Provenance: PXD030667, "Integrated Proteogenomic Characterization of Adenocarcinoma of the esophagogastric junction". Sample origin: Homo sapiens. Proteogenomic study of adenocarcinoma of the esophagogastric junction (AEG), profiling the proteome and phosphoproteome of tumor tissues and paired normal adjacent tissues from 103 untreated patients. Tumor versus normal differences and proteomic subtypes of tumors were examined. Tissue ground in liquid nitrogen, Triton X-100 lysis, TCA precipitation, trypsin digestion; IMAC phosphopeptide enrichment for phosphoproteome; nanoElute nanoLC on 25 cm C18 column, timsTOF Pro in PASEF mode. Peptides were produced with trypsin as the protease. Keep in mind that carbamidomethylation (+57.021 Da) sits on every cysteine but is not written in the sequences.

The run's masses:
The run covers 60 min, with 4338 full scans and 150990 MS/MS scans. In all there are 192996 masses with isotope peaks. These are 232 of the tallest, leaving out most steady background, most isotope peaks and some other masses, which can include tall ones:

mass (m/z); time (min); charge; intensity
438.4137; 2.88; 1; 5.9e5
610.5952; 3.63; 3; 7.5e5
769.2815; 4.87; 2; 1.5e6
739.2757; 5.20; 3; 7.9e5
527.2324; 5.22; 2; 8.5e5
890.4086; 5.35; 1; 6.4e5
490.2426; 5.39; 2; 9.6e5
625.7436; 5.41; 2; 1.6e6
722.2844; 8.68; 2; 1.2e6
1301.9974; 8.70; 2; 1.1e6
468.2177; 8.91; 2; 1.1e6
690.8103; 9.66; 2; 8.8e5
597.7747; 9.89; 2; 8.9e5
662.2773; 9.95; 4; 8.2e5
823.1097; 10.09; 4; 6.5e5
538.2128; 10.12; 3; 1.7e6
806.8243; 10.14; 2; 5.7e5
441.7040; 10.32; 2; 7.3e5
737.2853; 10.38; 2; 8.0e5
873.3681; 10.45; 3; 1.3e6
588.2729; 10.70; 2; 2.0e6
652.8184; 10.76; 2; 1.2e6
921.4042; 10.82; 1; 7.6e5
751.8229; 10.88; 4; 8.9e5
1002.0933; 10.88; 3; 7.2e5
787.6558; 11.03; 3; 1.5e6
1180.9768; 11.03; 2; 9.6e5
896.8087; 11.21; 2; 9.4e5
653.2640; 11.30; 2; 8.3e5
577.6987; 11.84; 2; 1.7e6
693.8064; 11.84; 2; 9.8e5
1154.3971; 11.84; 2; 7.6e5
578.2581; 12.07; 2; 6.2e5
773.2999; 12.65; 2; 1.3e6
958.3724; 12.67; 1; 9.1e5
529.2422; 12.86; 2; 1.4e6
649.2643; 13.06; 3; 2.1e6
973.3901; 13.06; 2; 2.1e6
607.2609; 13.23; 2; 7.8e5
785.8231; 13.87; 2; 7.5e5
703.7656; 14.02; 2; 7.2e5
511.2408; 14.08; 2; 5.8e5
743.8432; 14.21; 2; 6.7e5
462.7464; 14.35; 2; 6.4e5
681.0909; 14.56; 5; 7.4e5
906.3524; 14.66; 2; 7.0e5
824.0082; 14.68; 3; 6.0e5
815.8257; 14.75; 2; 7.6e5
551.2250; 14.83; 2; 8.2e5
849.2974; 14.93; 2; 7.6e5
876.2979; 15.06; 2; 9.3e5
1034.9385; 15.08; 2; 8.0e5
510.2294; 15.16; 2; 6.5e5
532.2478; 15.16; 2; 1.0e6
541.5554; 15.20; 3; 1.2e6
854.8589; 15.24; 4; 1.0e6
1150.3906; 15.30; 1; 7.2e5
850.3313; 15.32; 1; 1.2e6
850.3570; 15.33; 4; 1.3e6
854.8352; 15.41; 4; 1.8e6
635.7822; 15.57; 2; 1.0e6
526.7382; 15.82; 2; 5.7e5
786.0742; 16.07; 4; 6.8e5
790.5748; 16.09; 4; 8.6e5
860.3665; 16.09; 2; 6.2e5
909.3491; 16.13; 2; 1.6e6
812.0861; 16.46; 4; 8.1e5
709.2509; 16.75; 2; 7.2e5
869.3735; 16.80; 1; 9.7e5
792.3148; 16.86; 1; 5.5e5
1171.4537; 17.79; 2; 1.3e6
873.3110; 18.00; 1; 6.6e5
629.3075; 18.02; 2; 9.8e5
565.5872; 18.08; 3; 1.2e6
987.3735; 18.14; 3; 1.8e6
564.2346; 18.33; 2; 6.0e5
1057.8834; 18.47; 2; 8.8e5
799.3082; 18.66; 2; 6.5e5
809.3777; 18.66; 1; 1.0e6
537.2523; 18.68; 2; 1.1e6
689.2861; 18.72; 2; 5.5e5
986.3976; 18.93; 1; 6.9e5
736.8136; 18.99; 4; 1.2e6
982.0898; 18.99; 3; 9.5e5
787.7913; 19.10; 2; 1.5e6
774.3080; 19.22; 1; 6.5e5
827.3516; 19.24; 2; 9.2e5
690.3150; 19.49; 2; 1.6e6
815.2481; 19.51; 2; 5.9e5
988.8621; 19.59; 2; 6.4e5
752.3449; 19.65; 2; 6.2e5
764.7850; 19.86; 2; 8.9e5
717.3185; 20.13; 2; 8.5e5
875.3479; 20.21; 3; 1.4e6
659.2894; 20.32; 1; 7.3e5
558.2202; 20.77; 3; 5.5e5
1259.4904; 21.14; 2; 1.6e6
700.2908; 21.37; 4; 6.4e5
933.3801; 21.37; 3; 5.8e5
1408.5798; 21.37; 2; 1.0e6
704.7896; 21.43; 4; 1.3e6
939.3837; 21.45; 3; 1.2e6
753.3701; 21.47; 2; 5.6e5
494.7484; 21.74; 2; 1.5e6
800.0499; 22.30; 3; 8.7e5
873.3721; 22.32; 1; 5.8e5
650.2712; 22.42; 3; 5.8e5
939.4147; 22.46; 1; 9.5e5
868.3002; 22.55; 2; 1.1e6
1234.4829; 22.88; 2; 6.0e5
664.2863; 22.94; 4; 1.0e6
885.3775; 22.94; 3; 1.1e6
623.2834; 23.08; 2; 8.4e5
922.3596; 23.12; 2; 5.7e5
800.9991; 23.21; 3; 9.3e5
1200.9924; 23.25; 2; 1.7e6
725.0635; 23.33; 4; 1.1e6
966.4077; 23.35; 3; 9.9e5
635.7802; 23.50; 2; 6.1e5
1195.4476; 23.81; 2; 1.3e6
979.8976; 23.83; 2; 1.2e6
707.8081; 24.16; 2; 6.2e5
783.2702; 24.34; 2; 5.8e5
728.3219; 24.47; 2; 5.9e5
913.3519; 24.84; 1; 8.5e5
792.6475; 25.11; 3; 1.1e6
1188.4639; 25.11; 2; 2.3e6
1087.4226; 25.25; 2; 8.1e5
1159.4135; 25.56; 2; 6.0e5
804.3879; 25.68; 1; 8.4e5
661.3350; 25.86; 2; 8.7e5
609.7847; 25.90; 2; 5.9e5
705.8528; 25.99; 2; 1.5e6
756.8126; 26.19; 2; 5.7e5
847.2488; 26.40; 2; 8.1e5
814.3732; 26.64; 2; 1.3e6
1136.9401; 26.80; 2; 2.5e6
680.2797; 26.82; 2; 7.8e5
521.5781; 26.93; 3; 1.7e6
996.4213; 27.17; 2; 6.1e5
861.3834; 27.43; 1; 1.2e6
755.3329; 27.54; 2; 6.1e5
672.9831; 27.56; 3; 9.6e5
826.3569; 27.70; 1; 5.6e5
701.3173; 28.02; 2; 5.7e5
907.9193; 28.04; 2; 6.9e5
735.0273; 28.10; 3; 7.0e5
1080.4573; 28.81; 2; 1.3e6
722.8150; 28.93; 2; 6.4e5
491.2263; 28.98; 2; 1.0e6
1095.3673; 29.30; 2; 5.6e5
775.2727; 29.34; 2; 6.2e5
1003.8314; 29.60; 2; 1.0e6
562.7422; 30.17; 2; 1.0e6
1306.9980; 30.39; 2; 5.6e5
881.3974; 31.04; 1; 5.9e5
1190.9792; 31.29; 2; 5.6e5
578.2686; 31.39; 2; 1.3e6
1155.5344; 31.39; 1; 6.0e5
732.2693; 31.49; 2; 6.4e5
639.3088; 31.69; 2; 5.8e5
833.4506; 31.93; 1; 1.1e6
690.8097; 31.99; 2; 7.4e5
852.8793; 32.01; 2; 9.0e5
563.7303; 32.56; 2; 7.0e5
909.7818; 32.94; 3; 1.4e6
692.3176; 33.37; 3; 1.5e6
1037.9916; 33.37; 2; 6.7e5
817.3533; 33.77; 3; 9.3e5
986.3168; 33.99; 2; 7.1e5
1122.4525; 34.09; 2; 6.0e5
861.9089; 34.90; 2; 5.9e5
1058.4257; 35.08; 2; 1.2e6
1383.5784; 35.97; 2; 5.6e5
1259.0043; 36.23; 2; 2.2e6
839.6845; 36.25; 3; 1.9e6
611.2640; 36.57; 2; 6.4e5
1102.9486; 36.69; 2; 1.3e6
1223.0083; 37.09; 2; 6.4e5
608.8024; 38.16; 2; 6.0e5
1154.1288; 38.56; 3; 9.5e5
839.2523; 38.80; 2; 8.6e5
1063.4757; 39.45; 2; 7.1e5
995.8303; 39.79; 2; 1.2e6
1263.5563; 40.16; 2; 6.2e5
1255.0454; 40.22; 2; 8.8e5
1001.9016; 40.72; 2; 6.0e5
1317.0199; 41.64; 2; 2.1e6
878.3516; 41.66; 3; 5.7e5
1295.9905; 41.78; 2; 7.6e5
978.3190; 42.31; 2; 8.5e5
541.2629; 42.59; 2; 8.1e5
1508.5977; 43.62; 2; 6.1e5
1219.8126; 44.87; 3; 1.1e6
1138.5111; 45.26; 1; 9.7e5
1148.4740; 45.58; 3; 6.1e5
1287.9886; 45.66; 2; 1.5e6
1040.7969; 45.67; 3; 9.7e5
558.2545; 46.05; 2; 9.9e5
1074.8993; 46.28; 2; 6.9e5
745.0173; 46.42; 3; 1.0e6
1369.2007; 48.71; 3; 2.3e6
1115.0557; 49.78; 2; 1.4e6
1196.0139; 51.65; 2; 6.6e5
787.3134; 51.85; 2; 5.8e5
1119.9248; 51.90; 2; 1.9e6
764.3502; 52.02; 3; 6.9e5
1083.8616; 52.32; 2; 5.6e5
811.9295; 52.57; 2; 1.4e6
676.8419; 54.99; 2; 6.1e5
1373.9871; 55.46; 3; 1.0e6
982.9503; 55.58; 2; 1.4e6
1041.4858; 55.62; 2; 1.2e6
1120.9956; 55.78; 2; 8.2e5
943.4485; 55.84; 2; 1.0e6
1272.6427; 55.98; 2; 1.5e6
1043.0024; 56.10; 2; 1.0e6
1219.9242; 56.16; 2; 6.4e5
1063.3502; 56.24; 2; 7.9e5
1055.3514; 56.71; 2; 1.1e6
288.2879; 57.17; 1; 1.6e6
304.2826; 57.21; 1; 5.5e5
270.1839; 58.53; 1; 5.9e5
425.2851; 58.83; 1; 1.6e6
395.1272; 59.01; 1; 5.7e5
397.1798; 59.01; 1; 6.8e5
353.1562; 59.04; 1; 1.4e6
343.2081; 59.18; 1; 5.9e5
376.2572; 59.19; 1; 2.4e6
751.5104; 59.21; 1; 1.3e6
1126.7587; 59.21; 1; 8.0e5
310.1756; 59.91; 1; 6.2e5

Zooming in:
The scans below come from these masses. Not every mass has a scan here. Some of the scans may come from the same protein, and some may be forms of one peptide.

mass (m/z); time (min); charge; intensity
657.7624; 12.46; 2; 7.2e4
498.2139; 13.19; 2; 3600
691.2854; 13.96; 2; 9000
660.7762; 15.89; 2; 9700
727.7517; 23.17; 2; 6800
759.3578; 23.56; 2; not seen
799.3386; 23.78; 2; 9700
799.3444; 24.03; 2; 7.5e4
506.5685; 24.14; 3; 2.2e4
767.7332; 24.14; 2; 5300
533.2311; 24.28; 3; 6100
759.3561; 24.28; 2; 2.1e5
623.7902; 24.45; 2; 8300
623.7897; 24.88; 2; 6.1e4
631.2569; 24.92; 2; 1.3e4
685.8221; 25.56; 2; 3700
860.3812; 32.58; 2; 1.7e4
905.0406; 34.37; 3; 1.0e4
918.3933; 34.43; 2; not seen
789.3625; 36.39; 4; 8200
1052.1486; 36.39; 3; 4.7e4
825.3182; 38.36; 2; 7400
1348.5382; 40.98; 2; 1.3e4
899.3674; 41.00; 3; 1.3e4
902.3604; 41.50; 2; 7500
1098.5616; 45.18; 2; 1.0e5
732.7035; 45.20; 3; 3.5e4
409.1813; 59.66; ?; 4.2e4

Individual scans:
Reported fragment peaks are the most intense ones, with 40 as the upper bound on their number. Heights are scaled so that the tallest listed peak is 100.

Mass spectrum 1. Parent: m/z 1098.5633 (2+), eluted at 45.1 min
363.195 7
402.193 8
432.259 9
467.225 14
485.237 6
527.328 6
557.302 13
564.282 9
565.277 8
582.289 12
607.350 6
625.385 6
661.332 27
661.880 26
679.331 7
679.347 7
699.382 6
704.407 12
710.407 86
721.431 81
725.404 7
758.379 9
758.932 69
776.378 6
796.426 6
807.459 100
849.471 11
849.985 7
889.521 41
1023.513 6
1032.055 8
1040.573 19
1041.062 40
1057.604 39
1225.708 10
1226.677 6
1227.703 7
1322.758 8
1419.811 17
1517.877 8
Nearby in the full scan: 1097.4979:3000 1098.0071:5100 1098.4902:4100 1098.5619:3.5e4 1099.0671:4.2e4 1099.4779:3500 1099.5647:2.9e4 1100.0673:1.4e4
Proposed peptide: SLNST(+79.97)PPPPPAPAPAPPPALAR
Probability correct: 65%
Next best: SLNS(+79.97)TPPPPPAPAPAPPPALAR 15%; S(+79.97)LNSTPPPPPAPAPAPPPALAR 10%
Source protein: Epidermal growth factor receptor kinase substrate 8-like protein 1 (EPS8L1, Q8TE68)
Annotation under the best match:
402.193 b4+
485.237 b5-H3PO4+
527.328 y5+
557.302 int. PPPPPA
582.289 b6-H3PO4+
607.350 y6-NH3+
661.880 y14++
704.407 y7-NH3+
710.407 y15++
721.431 y7+
758.932 y16++
807.459 y17++
889.521 y9+
1057.604 y11+
1225.708 y13+
1322.758 y14+
1419.811 y15+

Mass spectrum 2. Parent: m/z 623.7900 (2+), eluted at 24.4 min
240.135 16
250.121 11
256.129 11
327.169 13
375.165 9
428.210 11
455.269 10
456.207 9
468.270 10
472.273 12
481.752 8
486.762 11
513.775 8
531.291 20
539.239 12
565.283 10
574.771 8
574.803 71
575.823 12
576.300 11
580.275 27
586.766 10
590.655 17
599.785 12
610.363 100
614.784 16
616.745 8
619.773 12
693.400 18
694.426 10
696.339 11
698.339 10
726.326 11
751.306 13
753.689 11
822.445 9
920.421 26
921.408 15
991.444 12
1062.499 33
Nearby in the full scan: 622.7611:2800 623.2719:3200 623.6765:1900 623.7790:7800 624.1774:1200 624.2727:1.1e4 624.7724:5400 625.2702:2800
Proposed peptide: SPAAET(+79.97)PPLQR
Probability correct: 99%
Source protein: Epidermal growth factor receptor kinase substrate 8-like protein 1 (EPS8L1, Q8TE68)
Annotation:
240.135 int. PAA
256.129 b3+
327.169 b4+
428.210 a5+
456.207 b5+
531.291 y10-H3PO4++
539.239 b6-H3PO4+
574.803 prec-H3PO4++
580.275 y10++
610.363 y5+
614.784 prec-H2O++
693.400 y6-H3PO4+
822.445 y7-H3PO4+
920.421 y7+
991.444 y8+
1062.499 y9+

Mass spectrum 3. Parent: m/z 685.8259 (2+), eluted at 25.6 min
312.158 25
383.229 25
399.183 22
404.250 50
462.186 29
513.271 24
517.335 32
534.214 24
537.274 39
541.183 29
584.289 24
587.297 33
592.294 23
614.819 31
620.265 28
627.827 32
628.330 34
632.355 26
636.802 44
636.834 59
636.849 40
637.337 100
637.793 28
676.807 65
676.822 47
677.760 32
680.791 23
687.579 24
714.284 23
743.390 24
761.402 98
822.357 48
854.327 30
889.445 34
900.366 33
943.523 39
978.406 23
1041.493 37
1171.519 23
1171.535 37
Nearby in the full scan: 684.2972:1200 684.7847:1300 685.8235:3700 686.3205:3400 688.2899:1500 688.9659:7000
Proposed peptide: VTES(+79.97)IEDIKEK
Probability correct: 98%
Source protein: Zinc finger MYM-type protein 4 (ZMYM4, Q5VZL5)
Annotation:
312.158 b3-H2O+
399.183 b4-H3PO4+
404.250 y3+
517.335 y4+
587.297 y10-H3PO4++
632.355 y5+
636.834 prec-H3PO4++
676.822 prec-H2O++
743.390 y6-H2O+
761.402 y6+
854.327 b7+
943.523 y8-H3PO4+
1041.493 y8+

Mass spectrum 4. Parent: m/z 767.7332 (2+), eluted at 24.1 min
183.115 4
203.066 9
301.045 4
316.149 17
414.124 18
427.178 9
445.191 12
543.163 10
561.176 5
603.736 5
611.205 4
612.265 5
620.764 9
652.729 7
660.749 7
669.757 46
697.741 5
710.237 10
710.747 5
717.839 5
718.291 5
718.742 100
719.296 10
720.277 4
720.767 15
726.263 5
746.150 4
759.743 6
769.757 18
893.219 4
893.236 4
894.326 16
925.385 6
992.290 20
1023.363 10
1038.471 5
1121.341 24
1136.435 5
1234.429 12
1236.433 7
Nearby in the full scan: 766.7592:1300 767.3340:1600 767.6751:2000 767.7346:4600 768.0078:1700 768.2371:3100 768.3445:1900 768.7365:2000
Proposed peptide: AKS(+79.97)EDS(+79.97)DVELS(+79.97)D
Probability correct: 75%
Next best: another sequence or form 25%
Source protein: Zinc finger MYM-type protein 4 (ZMYM4, Q5VZL5), if the peptide is right
Annotation:
183.115 b2-NH3+
203.066 y2-H3PO4+
301.045 y2+
316.149 y3-H3PO4+
414.124 y3+
445.191 y4-H3PO4+
543.163 y4+
561.176 b9++
611.205 b5+
718.742 prec-H3PO4++
893.236 b7+
894.326 b8-H3PO4+
992.290 b8+
1023.363 b9-H3PO4+
1121.341 b9+
1136.435 b10-H3PO4+
1234.429 b10+

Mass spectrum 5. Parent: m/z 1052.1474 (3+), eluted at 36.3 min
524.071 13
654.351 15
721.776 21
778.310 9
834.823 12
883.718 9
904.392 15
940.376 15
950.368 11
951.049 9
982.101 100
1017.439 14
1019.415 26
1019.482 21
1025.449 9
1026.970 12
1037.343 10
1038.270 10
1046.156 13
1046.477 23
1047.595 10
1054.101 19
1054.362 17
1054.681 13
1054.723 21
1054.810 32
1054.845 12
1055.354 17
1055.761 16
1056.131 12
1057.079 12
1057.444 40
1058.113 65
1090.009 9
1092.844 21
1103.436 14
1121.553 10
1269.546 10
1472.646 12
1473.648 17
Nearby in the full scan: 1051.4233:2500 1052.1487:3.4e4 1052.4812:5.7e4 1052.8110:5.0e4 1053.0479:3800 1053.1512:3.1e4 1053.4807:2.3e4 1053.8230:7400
Proposed peptide: PIPEAEEAQRPEPVGTSSNADSAS(+79.97)PDLGPR
Probability correct: 35%
Next best: PIPEAEEAQRPEPVGTSSNADS(+79.97)ASPDLGPR 10%; PIPEAEEAQRPEPVGTS(+79.97)SNADSASPDLGPR 5%; PIPEAEEAQRPEPVGTSS(+79.97)NADSASPDLGPR 5%; another sequence or form 45%
Source protein: Epidermal growth factor receptor kinase substrate 8-like protein 1 (EPS8L1, Q8TE68), if the peptide is right
Annotation under the best match:
654.351 y6+
904.392 y18++
982.101 y28+++
1017.439 y20++
1019.482 prec-H3PO4+++
1046.477 prec-NH3+++
1121.553 b10+
1472.646 y28++

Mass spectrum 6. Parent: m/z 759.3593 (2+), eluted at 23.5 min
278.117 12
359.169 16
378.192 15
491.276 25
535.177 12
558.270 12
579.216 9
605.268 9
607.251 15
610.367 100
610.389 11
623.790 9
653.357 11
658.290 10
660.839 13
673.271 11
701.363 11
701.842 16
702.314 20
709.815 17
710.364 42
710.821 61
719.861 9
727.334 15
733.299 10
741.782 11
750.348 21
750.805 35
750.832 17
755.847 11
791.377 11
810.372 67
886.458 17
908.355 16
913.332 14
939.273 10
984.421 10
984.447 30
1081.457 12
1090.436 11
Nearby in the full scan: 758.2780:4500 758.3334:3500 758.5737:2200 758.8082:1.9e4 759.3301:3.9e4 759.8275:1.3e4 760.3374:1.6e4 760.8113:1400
Proposed peptide: DRSPAAET(+79.97)PPLQR
Probability correct: 90%
Source protein: Epidermal growth factor receptor kinase substrate 8-like protein 1 (EPS8L1, Q8TE68)
Annotation:
359.169 b3+
610.367 y5+
623.790 y11++
701.842 y12++
710.364 prec-H3PO4++
727.334 b7+
750.348 prec-H2O++
750.832 prec-NH3++
791.377 y6+
810.372 b8-H3PO4+
908.355 b8+

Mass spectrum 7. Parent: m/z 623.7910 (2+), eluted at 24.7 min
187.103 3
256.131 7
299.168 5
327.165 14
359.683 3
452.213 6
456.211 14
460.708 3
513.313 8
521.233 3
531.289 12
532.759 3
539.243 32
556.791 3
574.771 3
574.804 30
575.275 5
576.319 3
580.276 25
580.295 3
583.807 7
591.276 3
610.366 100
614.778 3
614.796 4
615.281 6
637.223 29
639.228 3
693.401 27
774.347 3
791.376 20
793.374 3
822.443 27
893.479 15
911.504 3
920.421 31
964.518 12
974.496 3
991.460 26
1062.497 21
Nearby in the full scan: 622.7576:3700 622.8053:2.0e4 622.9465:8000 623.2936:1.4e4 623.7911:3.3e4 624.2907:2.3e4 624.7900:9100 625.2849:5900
The same precursor as scan 2 and at about the same time. Shared peaks include that scan's b3+, b4+, b5+, y5+, y7+, y8+, y9+ and y10++.
Proposed peptide: SPAAET(+79.97)PPLQR
Probability correct: 99%
Source protein: Epidermal growth factor receptor kinase substrate 8-like protein 1 (EPS8L1, Q8TE68)
Annotation:
256.131 b3+
327.165 b4+
456.211 b5+
460.708 y7++
513.313 y4+
531.289 y10-H3PO4++
539.243 b6-H3PO4+
574.804 prec-H3PO4++
580.276 y10++
610.366 y5+
614.796 prec-H2O++
615.281 prec-NH3++
637.223 b6+
693.401 y6-H3PO4+
774.347 y6-NH3+
791.376 y6+
822.443 y7-H3PO4+
893.479 y8-H3PO4+
920.421 y7+
964.518 y9-H3PO4+
974.496 b10-H3PO4+
991.460 y8+
1062.497 y9+

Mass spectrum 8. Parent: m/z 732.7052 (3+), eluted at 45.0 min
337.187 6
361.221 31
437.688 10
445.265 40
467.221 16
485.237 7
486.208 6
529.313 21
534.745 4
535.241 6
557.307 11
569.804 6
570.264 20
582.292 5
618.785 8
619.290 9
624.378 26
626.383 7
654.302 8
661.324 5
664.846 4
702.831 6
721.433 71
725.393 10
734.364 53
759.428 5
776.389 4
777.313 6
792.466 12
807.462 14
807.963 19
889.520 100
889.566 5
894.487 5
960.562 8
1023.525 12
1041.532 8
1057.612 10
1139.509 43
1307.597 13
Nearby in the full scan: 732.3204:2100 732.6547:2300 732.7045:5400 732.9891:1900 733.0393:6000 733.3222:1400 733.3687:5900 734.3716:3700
Proposed peptide: S(+79.97)LNSTPPPPPAPAPAPPPALAR
Probability correct: 50%
Next best: SLNST(+79.97)PPPPPAPAPAPPPALAR 25%; SLNS(+79.97)TPPPPPAPAPAPPPALAR 15%
Source protein: Epidermal growth factor receptor kinase substrate 8-like protein 1 (EPS8L1, Q8TE68)
Annotation under the best match:
337.187 int. PAPA
361.221 y7++
445.265 y9++
485.237 b5-H3PO4+
529.313 y11++
557.307 int. PPPPPA
582.292 b6-H3PO4+
624.378 y6+
721.433 y7+
776.389 b8-H3PO4+
777.313 b7+
792.466 y8+
807.462 y17++
807.963 y17++ isotope
889.520 y9+
960.562 y10+
1041.532 b11-H3PO4+
1057.612 y11+
1139.509 b11+
1307.597 b13+

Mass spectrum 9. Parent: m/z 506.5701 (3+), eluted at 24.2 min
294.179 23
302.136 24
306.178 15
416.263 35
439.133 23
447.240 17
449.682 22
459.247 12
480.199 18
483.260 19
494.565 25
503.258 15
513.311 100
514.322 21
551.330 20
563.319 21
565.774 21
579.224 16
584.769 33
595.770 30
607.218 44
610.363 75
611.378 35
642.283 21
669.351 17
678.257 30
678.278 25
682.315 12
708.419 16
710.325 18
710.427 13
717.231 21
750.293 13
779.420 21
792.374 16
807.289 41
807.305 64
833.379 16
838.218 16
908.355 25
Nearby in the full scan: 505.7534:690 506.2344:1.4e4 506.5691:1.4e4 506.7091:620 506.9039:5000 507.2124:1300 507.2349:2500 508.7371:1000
Compared with scan 7, the neutral mass is about 271.12 Da heavier. Shared peaks include scan 7's y4+ and y5+. Moved by the same mass: that scan's b6+ to 908.355 (b8+ here).
Proposed peptide: DRS(+79.97)PAAETPPLQR
Probability correct: 99%
Source protein: Epidermal growth factor receptor kinase substrate 8-like protein 1 (EPS8L1, Q8TE68)
Annotation:
302.136 int. AET
416.263 y3+
439.133 b3+
447.240 y8-H2O++
483.260 y9-NH3++
513.311 y4+
579.224 a5+
607.218 b5+
610.363 y5+
678.257 b6+
807.305 b7+
908.355 b8+

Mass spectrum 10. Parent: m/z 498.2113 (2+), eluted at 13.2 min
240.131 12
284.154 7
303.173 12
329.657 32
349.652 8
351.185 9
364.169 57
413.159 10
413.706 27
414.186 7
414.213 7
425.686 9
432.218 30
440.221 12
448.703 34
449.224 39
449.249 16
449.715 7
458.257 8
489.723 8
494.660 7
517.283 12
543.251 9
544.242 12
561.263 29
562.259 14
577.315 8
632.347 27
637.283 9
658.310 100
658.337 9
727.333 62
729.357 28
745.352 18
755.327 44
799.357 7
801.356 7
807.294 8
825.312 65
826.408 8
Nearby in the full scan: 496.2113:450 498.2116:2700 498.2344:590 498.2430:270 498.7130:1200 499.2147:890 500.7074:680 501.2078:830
Proposed peptide: AVS(+79.97)PEEGAR
Probability correct: 99%
Source protein: Epidermal growth factor receptor kinase substrate 8-like protein 1 (EPS8L1, Q8TE68)
Annotation:
240.131 b3-H3PO4+
303.173 y3+
329.657 y6++
364.169 y7-H3PO4++
413.159 y7++
413.706 y8-H3PO4++
414.213 y4-H2O+
432.218 y4+
449.224 prec-H3PO4++
543.251 y5-H2O+
544.242 y5-NH3+
561.263 y5+
658.310 y6+
727.333 y7-H3PO4+
807.294 y7-H2O+
825.312 y7+
826.408 y8-H3PO4+

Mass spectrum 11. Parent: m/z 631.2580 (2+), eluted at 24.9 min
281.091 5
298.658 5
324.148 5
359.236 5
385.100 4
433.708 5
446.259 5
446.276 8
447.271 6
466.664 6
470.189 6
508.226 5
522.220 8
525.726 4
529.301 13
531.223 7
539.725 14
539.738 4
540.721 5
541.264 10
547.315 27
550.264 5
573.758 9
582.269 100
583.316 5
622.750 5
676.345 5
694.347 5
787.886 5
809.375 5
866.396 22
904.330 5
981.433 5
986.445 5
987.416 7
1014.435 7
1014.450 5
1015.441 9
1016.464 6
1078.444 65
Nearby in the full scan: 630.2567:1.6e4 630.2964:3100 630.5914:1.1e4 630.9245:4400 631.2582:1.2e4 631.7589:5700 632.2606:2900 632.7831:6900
Proposed peptide: LS(+79.97)DGDM(+15.99)TSALR
Probability correct: 99%
Source protein: ATR-interacting protein (ATRIP, Q8WXE1)
Annotation:
281.091 b2+
359.236 y3+
433.708 y8++
446.276 y4+
470.189 b5-H3PO4+
525.726 y10-H3PO4++
529.301 y5-H2O+
547.315 y5+
582.269 prec-H3PO4++
622.750 prec-NH3++
676.345 y6-H2O+
694.347 y6+
809.375 y7+
866.396 y8+
981.433 y9+

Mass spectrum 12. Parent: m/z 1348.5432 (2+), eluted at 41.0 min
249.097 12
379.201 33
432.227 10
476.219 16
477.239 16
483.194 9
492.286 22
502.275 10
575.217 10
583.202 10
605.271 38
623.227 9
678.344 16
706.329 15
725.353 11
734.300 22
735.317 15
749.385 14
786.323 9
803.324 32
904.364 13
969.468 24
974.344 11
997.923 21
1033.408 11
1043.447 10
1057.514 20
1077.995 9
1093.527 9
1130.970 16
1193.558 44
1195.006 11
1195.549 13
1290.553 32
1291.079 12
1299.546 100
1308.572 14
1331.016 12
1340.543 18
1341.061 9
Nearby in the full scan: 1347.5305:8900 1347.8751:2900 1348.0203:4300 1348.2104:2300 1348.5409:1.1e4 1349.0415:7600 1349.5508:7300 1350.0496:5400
Proposed peptide: (-17.03)-QVQHEES(+79.97)TEGEADHSGYAGELGFR
Probability correct: 85%
Next best: (-17.03)-QVQHEEST(+79.97)EGEADHSGYAGELGFR 15%
Source protein: Ubiquitin recognition factor in ER-associated degradation protein 1 (UFD1, Q92890)
Annotation under the best match:
379.201 y3+
476.219 b4+
492.286 y4+
678.344 y6+
734.300 b6+
749.385 y7+
803.324 b7-H3PO4+
904.364 b8-H3PO4+
969.468 y9+
974.344 b17++
1033.408 b9-H3PO4+
1193.558 y11+
1290.553 y12-H2O+
1299.546 prec-H3PO4++
1308.572 y12+

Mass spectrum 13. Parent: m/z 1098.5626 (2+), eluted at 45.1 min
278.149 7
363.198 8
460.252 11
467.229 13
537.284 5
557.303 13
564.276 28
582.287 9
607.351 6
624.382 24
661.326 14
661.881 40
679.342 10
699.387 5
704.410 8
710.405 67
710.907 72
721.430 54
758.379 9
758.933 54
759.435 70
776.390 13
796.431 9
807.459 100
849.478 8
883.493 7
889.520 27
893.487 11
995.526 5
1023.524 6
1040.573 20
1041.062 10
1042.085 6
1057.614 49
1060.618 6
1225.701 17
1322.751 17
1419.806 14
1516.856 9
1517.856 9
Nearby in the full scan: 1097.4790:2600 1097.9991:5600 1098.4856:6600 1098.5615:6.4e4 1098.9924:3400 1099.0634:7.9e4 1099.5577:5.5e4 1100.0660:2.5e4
Proposed peptide: S(+79.97)LNSTPPPPPAPAPAPPPALAR
Probability correct: 40%
Next best: SLNST(+79.97)PPPPPAPAPAPPPALAR 25%; SLNS(+79.97)TPPPPPAPAPAPPPALAR 25%
Source protein: Epidermal growth factor receptor kinase substrate 8-like protein 1 (EPS8L1, Q8TE68)
Annotation under the best match:
460.252 int. PPPPA
557.303 int. PPPPPA
582.287 b6-H3PO4+
607.351 y6-NH3+
624.382 y6+
661.881 y14++
679.342 b7-H3PO4+
704.410 y7-NH3+
710.405 y15++
710.907 y15++ isotope
721.430 y7+
758.933 y16++
759.435 y16++ isotope
776.390 b8-H3PO4+
807.459 y17++
849.478 y18-NH3++
889.520 y9+
1057.614 y11+
1225.701 y13+
1322.751 y14+
1419.806 y15+
1516.856 y16+
1517.856 y16+ isotope

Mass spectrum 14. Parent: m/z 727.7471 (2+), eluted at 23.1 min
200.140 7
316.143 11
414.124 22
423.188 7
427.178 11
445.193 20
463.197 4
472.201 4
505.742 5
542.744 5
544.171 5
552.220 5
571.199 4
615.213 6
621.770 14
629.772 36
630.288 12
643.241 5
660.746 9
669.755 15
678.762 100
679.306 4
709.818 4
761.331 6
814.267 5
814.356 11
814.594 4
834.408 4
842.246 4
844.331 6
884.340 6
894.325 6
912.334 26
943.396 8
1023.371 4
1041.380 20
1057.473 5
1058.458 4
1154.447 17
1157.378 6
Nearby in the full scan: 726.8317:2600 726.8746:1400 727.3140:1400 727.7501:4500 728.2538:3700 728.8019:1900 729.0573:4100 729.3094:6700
Proposed peptide: AKSEDS(+79.97)DVELS(+79.97)D
Probability correct: 60%
Next best: AKS(+79.97)EDSDVELS(+79.97)D 30%
Source protein: Zinc finger MYM-type protein 4 (ZMYM4, Q5VZL5)
Annotation under the best match:
200.140 b2+
414.124 y3+
445.193 y4-H3PO4+
472.201 b9-H3PO4++
643.241 y11-H3PO4++
678.762 prec-H3PO4++
814.356 b8-H3PO4+
884.340 a8+
894.325 b8-H2O+
912.334 b8+
943.396 b9-H3PO4+
1023.371 b9-H2O+
1041.380 b9+
1154.447 b10+
1157.378 y10-H3PO4+

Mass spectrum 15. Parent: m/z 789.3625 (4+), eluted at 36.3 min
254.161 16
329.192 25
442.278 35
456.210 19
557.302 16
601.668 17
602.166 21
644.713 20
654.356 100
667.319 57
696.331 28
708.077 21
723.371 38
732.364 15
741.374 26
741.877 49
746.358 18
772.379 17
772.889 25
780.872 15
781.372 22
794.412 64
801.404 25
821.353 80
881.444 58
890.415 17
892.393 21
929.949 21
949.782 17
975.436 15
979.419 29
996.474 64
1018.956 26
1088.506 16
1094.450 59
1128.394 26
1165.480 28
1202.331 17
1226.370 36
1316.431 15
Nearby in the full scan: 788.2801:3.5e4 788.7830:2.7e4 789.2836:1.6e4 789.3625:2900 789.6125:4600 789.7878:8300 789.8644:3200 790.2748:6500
Proposed peptide: PIPEAEEAQRPEPVGTSSNADSAS(+79.97)PDLGPR
Probability correct: 90%
Source protein: Epidermal growth factor receptor kinase substrate 8-like protein 1 (EPS8L1, Q8TE68)
Annotation:
254.161 y2-H2O+
329.192 y3+
442.278 y4+
557.302 y5+
654.356 y6+
723.371 y7-H3PO4+
772.379 b14++
794.412 y8-H3PO4+
821.353 y7+
881.444 y9-H3PO4+
892.393 y8+
929.949 b18-NH3++
979.419 y9+
996.474 y10-H3PO4+
1088.506 b21++
1094.450 y10+
1165.480 y11+

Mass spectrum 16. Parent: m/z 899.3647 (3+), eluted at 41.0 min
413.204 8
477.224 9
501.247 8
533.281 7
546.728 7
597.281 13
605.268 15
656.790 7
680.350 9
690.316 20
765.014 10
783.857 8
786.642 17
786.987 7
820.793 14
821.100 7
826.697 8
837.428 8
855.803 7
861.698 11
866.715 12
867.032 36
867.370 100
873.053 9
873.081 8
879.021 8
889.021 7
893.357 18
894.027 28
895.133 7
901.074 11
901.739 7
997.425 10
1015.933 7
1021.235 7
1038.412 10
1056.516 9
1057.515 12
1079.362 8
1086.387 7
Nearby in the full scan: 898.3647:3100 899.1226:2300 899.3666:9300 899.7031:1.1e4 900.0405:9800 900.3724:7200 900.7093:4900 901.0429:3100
Proposed peptide: (-17.03)-QVQHEES(+79.97)TEGEADHSGYAGELGFR
Probability correct: 40%
Next best: (-17.03)-QVQHEEST(+79.97)EGEADHSGYAGELGFR 20%; another sequence or form 40%
Source protein: Ubiquitin recognition factor in ER-associated degradation protein 1 (UFD1, Q92890), if the peptide is right
Annotation under the best match:
597.281 y11++
605.268 b5+
690.316 y13++
786.642 y21+++
820.793 b14++
855.803 b15-NH3++
866.715 prec-H3PO4+++
893.357 prec-H2O+++
997.425 y19-H3PO4++
1056.516 y10+
1057.515 y10+ isotope

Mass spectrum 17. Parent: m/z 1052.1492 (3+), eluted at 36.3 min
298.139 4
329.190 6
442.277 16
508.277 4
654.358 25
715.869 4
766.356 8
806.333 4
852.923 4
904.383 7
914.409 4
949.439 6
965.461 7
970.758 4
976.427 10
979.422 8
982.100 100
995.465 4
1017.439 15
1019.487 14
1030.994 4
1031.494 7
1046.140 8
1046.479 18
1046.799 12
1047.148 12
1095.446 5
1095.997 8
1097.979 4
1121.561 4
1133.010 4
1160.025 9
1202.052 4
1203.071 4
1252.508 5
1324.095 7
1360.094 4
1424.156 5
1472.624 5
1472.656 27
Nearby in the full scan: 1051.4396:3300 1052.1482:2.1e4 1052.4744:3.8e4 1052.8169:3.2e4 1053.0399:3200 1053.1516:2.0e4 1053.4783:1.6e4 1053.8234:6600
Same neutral mass as scan 15, in a different charge state and at about the same time. The peaks in common include scan 15's y3+, y4+, y6+ and y9+.
Proposed peptide: PIPEAEEAQRPEPVGTSSNADSAS(+79.97)PDLGPR
Probability correct: 75%
Next best: PIPEAEEAQRPEPVGTSSNADS(+79.97)ASPDLGPR 15%
Source protein: Epidermal growth factor receptor kinase substrate 8-like protein 1 (EPS8L1, Q8TE68)
Annotation under the best match:
298.139 int. PEA
329.190 y3+
442.277 y4+
508.277 b5+
654.358 y6+
766.356 b7+
806.333 y16++
904.383 y18++
965.461 b9+
979.422 y9+
982.100 y28+++
995.465 b19++
1017.439 y20++
1019.487 prec-H3PO4+++
1030.994 b20++
1031.494 b20++ isotope
1046.140 prec-H2O+++
1046.479 prec-NH3+++
1121.561 b10+
1202.052 b24-H3PO4++
1324.095 y25++
1472.656 y28++

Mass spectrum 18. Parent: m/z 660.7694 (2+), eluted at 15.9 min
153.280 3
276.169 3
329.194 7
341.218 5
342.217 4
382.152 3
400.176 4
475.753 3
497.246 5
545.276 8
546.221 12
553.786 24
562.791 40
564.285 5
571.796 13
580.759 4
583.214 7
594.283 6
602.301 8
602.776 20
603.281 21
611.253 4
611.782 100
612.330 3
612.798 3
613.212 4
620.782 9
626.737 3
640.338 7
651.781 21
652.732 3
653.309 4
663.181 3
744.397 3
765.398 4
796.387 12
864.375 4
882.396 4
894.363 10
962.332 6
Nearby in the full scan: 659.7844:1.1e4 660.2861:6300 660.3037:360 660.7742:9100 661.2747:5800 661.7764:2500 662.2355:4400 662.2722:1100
Proposed peptide: RTDALT(+79.97)SS(+79.97)PGR
Probability correct: 20%
Next best: RT(+79.97)DALTSS(+79.97)PGR 15%; RTDALTS(+79.97)S(+79.97)PGR 15%; RTDALT(+79.97)S(+79.97)SPGR 5%; another sequence or form 45%
Source protein: DNA replication licensing factor MCM2 (MCM2, P49736), if the peptide is right
Annotation under the best match:
329.194 y3+
583.214 y5+
611.782 prec-H3PO4++
640.338 b6-H3PO4+
894.363 b8-H3PO4+

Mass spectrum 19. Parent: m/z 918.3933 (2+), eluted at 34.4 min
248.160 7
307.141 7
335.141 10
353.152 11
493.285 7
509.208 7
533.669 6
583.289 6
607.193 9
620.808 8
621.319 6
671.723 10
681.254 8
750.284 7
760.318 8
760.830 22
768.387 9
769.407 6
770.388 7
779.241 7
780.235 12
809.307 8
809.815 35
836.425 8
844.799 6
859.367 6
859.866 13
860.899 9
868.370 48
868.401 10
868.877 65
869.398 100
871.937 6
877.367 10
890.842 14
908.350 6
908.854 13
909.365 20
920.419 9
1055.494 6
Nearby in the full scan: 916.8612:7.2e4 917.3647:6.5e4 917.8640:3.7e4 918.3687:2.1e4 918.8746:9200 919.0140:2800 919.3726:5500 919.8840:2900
Proposed peptide: KDQEGDSAAALS(+79.97)LYCK
Probability correct: 75%
Next best: KDQEGDS(+79.97)AAALSLYCK 10%
Source protein: Serine/threonine-protein kinase ULK3 (ULK3, Q6PHR2)
Annotation under the best match:
307.141 y2+
583.289 y4+
750.284 y5+
760.318 b7+
836.425 y7-H3PO4+
869.398 prec-H3PO4++

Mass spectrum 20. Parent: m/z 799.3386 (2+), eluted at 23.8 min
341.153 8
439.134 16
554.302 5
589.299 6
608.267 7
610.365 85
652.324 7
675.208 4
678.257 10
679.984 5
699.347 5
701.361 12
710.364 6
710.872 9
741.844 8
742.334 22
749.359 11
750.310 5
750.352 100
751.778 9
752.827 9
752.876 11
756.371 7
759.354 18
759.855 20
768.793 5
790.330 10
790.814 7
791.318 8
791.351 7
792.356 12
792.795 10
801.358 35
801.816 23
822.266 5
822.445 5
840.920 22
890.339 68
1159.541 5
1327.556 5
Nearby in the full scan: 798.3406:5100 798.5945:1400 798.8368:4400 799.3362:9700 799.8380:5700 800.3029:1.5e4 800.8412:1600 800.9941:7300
Against scan 9, this peptide measures about 79.97 Da heavier. The peaks in common include that scan's b3+, b6+ and y5+.
Proposed peptide: DRS(+79.97)PAAET(+79.97)PPLQR
Probability correct: 90%
Source protein: Epidermal growth factor receptor kinase substrate 8-like protein 1 (EPS8L1, Q8TE68)
Annotation:
341.153 b3-H3PO4+
439.134 b3+
610.365 y5+
678.257 b6+
741.844 y12++
750.352 prec-H3PO4++
790.330 prec-H2O++
790.814 prec-NH3++
791.318 prec-NH3++ isotope
822.445 y7-H3PO4+
890.339 b8-H3PO4+
1159.541 y10+

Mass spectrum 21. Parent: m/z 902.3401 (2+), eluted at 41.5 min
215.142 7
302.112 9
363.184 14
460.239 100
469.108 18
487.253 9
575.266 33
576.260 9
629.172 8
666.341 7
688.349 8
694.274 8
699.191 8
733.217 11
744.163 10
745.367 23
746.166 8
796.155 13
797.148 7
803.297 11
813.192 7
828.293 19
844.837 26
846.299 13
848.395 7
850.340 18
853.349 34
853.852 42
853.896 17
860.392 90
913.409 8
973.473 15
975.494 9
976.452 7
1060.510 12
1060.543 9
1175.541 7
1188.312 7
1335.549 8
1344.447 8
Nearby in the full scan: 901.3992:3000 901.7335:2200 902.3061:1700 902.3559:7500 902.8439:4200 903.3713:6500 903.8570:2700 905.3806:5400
Proposed peptide: WDS(+79.97)CDSLN(+0.98)GLDPSEK
Probability correct: 90%
Source protein: Epidermal growth factor receptor kinase substrate 8-like protein 1 (EPS8L1, Q8TE68)
Annotation:
302.112 b2+
363.184 y3+
460.239 y4+
469.108 b3+
575.266 y5+
688.349 y6+
733.217 b6-H3PO4+
744.163 b5+
745.367 y7+
813.192 b6-H2O+
846.299 b7-H3PO4+
853.349 prec-H3PO4++
853.852 prec-H3PO4++ isotope
860.392 y8+
973.473 y9+
1060.510 y10+
1175.541 y11+
1335.549 y12+
1344.447 b11+

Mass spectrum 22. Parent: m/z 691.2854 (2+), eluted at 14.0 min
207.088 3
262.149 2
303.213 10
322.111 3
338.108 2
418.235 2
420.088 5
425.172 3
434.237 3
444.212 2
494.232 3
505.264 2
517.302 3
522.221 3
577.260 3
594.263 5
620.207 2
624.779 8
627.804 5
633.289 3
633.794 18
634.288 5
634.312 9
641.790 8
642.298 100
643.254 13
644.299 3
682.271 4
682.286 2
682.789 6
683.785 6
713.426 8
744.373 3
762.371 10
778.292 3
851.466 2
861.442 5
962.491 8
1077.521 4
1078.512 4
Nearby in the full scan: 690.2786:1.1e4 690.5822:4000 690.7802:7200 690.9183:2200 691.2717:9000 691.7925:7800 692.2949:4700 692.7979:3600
Proposed peptide: S(+79.97)HDTVQEAATSR
Probability correct: 99%
Source protein: Major facilitator superfamily domain-containing protein 9 (MFSD9, Q8NBP5)
Annotation:
207.088 b2-H3PO4+
262.149 y2+
322.111 b3-H3PO4+
420.088 b3+
434.237 y4+
505.264 y5+
522.221 b5-H3PO4+
620.207 b5+
634.312 y6+
642.298 prec-H3PO4++
682.286 prec-H2O++
682.789 prec-NH3++
744.373 y7-H2O+
762.371 y7+
861.442 y8+
962.491 y9+
1077.521 y10+

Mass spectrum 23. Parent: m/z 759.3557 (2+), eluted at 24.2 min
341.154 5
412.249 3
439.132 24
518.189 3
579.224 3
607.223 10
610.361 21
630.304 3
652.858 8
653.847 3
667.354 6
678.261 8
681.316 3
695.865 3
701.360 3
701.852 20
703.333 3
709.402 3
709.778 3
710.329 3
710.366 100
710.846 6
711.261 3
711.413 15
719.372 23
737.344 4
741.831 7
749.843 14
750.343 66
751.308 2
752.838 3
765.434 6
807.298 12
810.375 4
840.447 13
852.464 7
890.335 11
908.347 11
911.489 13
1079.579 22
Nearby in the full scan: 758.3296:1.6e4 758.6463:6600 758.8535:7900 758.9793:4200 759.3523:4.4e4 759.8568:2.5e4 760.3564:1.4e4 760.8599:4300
The same precursor as scan 6. A modification may sit on another residue here, which would move the fragments between the two sites. Recurring here: that scan's b8+, y5+ and y12++.
Proposed peptide: DRS(+79.97)PAAETPPLQR
Probability correct: 99%
Source protein: Epidermal growth factor receptor kinase substrate 8-like protein 1 (EPS8L1, Q8TE68)
Annotation:
341.154 b3-H3PO4+
439.132 b3+
579.224 a5+
607.223 b5+
610.361 y5+
652.858 y12-H3PO4++
678.261 b6+
701.852 y12++
710.366 prec-H3PO4++
711.413 y6+
750.343 prec-H2O++
807.298 b7+
810.375 b8-H3PO4+
840.447 y7+
890.335 b8-H2O+
908.347 b8+
911.489 y8+
1079.579 y10+

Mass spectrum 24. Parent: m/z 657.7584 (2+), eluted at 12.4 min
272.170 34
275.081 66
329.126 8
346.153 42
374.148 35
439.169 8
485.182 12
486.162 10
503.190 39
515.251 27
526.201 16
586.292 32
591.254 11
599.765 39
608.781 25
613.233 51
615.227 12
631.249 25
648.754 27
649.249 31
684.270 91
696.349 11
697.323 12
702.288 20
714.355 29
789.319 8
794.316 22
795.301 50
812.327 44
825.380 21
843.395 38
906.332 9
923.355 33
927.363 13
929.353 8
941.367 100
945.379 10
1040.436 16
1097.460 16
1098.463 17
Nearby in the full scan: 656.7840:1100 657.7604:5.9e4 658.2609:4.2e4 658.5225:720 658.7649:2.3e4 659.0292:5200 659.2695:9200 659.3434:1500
Proposed peptide: CGGVEQASSS(+79.97)PR
Probability correct: 98%
Source protein: Zinc finger MYM-type protein 4 (ZMYM4, Q5VZL5)
Annotation:
272.170 y2+
275.081 b3+
346.153 a4+
374.148 b4+
439.169 y3+
485.182 b5-H2O+
503.190 b5+
515.251 y5-H3PO4+
526.201 y4+
586.292 y6-H3PO4+
613.233 y5+
631.249 b6+
648.754 prec-H2O++
649.249 prec-NH3++
684.270 y6+
702.288 b7+
714.355 y7-H3PO4+
789.319 b8+
794.316 y7-H2O+
795.301 y7-NH3+
812.327 y7+
843.395 y8-H3PO4+
923.355 y8-H2O+
941.367 y8+
945.379 b10-H3PO4+
1040.436 y9+
1097.460 y10+
1098.463 y10+ isotope

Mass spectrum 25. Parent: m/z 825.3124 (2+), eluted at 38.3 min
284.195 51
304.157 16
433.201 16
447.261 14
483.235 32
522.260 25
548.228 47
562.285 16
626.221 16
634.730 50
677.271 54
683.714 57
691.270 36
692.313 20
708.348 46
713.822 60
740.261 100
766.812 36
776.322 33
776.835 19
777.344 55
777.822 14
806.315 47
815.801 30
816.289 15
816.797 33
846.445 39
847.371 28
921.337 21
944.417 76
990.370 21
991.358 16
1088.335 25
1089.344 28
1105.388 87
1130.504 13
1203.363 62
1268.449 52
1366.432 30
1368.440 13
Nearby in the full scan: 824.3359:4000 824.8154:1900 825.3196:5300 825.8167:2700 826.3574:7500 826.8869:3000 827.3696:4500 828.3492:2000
Proposed peptide: GLLYDS(+79.97)DEEDEER
Probability correct: 99%
Source protein: DNA replication licensing factor MCM2 (MCM2, P49736)
Annotation:
284.195 b3+
304.157 y2+
433.201 y3+
447.261 b4+
548.228 y4+
562.285 b5+
634.730 y10-H3PO4++
677.271 y5+
683.714 y10++
691.270 y11-H3PO4++
740.261 y11++
776.322 prec-H3PO4++
806.315 y6+
816.797 prec-NH3++
921.337 y7+
990.370 y8-H3PO4+
1088.335 y8+
1089.344 y8+ isotope
1105.388 y9-H3PO4+
1203.363 y9+
1268.449 y10-H3PO4+
1366.432 y10+

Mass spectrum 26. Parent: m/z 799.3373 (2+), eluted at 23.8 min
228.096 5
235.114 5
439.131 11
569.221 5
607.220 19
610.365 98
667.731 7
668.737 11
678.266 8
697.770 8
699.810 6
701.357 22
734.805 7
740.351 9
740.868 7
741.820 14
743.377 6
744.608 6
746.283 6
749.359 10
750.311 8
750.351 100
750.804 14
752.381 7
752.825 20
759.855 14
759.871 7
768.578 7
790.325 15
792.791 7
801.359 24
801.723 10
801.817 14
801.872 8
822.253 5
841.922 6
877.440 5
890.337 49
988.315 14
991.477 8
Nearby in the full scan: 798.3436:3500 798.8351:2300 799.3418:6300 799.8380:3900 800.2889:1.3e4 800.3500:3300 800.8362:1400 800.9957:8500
The same precursor as scan 20 and at about the same time. The peaks in common include that scan's b3+, b6+ and y5+.
Proposed peptide: DRS(+79.97)PAAET(+79.97)PPLQR
Probability correct: 90%
Source protein: Epidermal growth factor receptor kinase substrate 8-like protein 1 (EPS8L1, Q8TE68)
Annotation:
439.131 b3+
607.220 b5+
610.365 y5+
678.266 b6+
741.820 y12++
750.351 prec-H3PO4++
790.325 prec-H2O++
890.337 b8-H3PO4+
988.315 b8+
991.477 y8+

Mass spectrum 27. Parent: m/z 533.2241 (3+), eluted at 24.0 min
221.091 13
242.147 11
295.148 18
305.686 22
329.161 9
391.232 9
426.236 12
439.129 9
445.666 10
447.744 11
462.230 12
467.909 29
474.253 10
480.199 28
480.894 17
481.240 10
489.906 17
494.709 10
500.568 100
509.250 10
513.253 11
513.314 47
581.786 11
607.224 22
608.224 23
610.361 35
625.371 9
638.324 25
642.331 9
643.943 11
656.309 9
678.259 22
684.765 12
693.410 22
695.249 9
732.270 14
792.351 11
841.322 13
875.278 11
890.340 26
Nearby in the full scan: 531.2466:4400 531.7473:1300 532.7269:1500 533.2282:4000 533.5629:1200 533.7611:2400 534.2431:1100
Same neutral mass as scan 26, in a different charge state and at about the same time. The peaks in common include that scan's b3+, b5+, b6+ and y5+.
Proposed peptide: DRS(+79.97)PAAET(+79.97)PPLQR
Probability correct: 99%
Source protein: Epidermal growth factor receptor kinase substrate 8-like protein 1 (EPS8L1, Q8TE68)
Annotation:
242.147 int. LQ
305.686 y5++
439.129 b3+
445.666 b8-H3PO4++
500.568 prec-H3PO4+++
509.250 b5-H3PO4+
513.314 y4+
607.224 b5+
610.361 y5+
678.259 b6+
693.410 y6-H3PO4+
890.340 b8-H3PO4+

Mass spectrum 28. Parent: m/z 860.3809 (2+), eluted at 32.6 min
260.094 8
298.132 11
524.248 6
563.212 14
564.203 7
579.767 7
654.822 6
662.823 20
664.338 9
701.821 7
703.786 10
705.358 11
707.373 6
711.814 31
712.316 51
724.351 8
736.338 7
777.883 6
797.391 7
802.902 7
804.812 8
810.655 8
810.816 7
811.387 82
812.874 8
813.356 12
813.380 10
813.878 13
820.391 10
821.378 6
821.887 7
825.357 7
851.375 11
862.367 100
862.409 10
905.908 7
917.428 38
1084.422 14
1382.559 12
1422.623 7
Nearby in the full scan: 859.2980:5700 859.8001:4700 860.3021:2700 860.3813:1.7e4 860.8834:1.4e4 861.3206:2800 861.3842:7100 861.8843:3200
Proposed peptide: APEPQLS(+79.97)PGSDASEVR
Probability correct: 90%
Source protein: Epidermal growth factor receptor kinase substrate 8-like protein 1 (EPS8L1, Q8TE68)
Annotation:
662.823 y13-H3PO4++
705.358 b7-H3PO4+
711.814 y13++
712.316 y13++ isotope
811.387 prec-H3PO4++
851.375 prec-H2O++
917.428 y9+
1084.422 y10+
1422.623 y13+

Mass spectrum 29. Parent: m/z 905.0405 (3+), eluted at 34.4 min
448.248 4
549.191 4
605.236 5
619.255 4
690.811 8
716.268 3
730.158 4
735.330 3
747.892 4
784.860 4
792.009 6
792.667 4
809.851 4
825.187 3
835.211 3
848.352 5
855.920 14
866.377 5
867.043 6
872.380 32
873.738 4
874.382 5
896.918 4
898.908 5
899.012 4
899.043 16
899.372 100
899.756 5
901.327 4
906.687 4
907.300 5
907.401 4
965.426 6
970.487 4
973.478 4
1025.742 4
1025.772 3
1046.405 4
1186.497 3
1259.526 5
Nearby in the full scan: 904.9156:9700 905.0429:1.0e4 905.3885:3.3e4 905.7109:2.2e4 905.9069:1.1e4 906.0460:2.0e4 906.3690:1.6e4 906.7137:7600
Proposed peptide: QVQHEESTEGEADHS(+79.97)GYAGELGFR
Probability correct: 30%
Next best: QVQHEESTEGEADHSGY(+79.97)AGELGFR 15%; QVQHEES(+79.97)TEGEADHSGYAGELGFR 5%; another sequence or form 50%
Source protein: Ubiquitin recognition factor in ER-associated degradation protein 1 (UFD1, Q92890), if the peptide is right
Annotation under the best match:
619.255 b11-NH3++
872.380 prec-H3PO4+++
899.043 prec-H2O+++
899.372 prec-NH3+++
901.327 b16++
1046.405 y19++

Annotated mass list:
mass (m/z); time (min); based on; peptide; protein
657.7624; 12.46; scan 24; CGGVEQASSS(+79.97)PR; ZMYM4
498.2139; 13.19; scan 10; AVS(+79.97)PEEGAR; EPS8L1
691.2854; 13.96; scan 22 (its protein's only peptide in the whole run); S(+79.97)HDTVQEAATSR; MFSD9 (rests on one peptide)
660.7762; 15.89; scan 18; RTDALT(+79.97)SS(+79.97)PGR (only a guess); MCM2, if the peptide is right
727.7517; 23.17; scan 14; AKSEDS(+79.97)DVELS(+79.97)D (site uncertain); ZMYM4
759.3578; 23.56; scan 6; DRSPAAET(+79.97)PPLQR; EPS8L1
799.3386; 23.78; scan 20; DRS(+79.97)PAAET(+79.97)PPLQR; EPS8L1
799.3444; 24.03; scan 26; DRS(+79.97)PAAET(+79.97)PPLQR; EPS8L1
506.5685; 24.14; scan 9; DRS(+79.97)PAAETPPLQR; EPS8L1
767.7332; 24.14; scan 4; AKS(+79.97)EDS(+79.97)DVELS(+79.97)D (uncertain); ZMYM4, if the peptide is right
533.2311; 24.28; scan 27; DRS(+79.97)PAAET(+79.97)PPLQR; EPS8L1
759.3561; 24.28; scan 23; DRS(+79.97)PAAETPPLQR; EPS8L1
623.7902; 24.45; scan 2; SPAAET(+79.97)PPLQR; EPS8L1
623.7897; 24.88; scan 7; SPAAET(+79.97)PPLQR; EPS8L1
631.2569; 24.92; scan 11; LS(+79.97)DGDM(+15.99)TSALR; ATRIP
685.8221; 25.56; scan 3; VTES(+79.97)IEDIKEK; ZMYM4
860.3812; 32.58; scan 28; APEPQLS(+79.97)PGSDASEVR; EPS8L1
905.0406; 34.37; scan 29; QVQHEESTEGEADHS(+79.97)GYAGELGFR (only a guess); UFD1, if the peptide is right
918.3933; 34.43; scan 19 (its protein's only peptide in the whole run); KDQEGDSAAALS(+79.97)LYCK (site uncertain); ULK3 (rests on one peptide)
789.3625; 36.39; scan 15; PIPEAEEAQRPEPVGTSSNADSAS(+79.97)PDLGPR; EPS8L1
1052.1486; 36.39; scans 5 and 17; PIPEAEEAQRPEPVGTSSNADSAS(+79.97)PDLGPR (site uncertain); EPS8L1
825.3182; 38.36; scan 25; GLLYDS(+79.97)DEEDEER; MCM2
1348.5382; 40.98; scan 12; (-17.03)-QVQHEES(+79.97)TEGEADHSGYAGELGFR (site uncertain); UFD1
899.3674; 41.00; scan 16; (-17.03)-QVQHEES(+79.97)TEGEADHSGYAGELGFR (only a guess); UFD1, if the peptide is right
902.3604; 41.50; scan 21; WDS(+79.97)CDSLN(+0.98)GLDPSEK; EPS8L1
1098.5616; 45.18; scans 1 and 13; SLNST(+79.97)PPPPPAPAPAPPPALAR (site uncertain); EPS8L1
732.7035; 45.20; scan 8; S(+79.97)LNSTPPPPPAPAPAPPPALAR (site uncertain); EPS8L1
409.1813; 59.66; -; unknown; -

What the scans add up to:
- Scans 1, 2, 6, 7, 8, 9, 10, 13, 15, 17, 20, 21, 23, 26, 27 and 28: 7 peptides of Epidermal growth factor receptor kinase substrate 8-like protein 1 (EPS8L1, Q8TE68). These scans cover residues 180-192, 216-245, 549-570, 578-592, 625-640 and 674-682 of its 723 residues. Scan 5 may belong here too.
- Scans 3, 14 and 24: 3 peptides of Zinc finger MYM-type protein 4 (ZMYM4, Q5VZL5). These scans cover residues 1027-1037, 1232-1243 and 1537-1548 of its 1548 residues. Scan 4 may belong here too.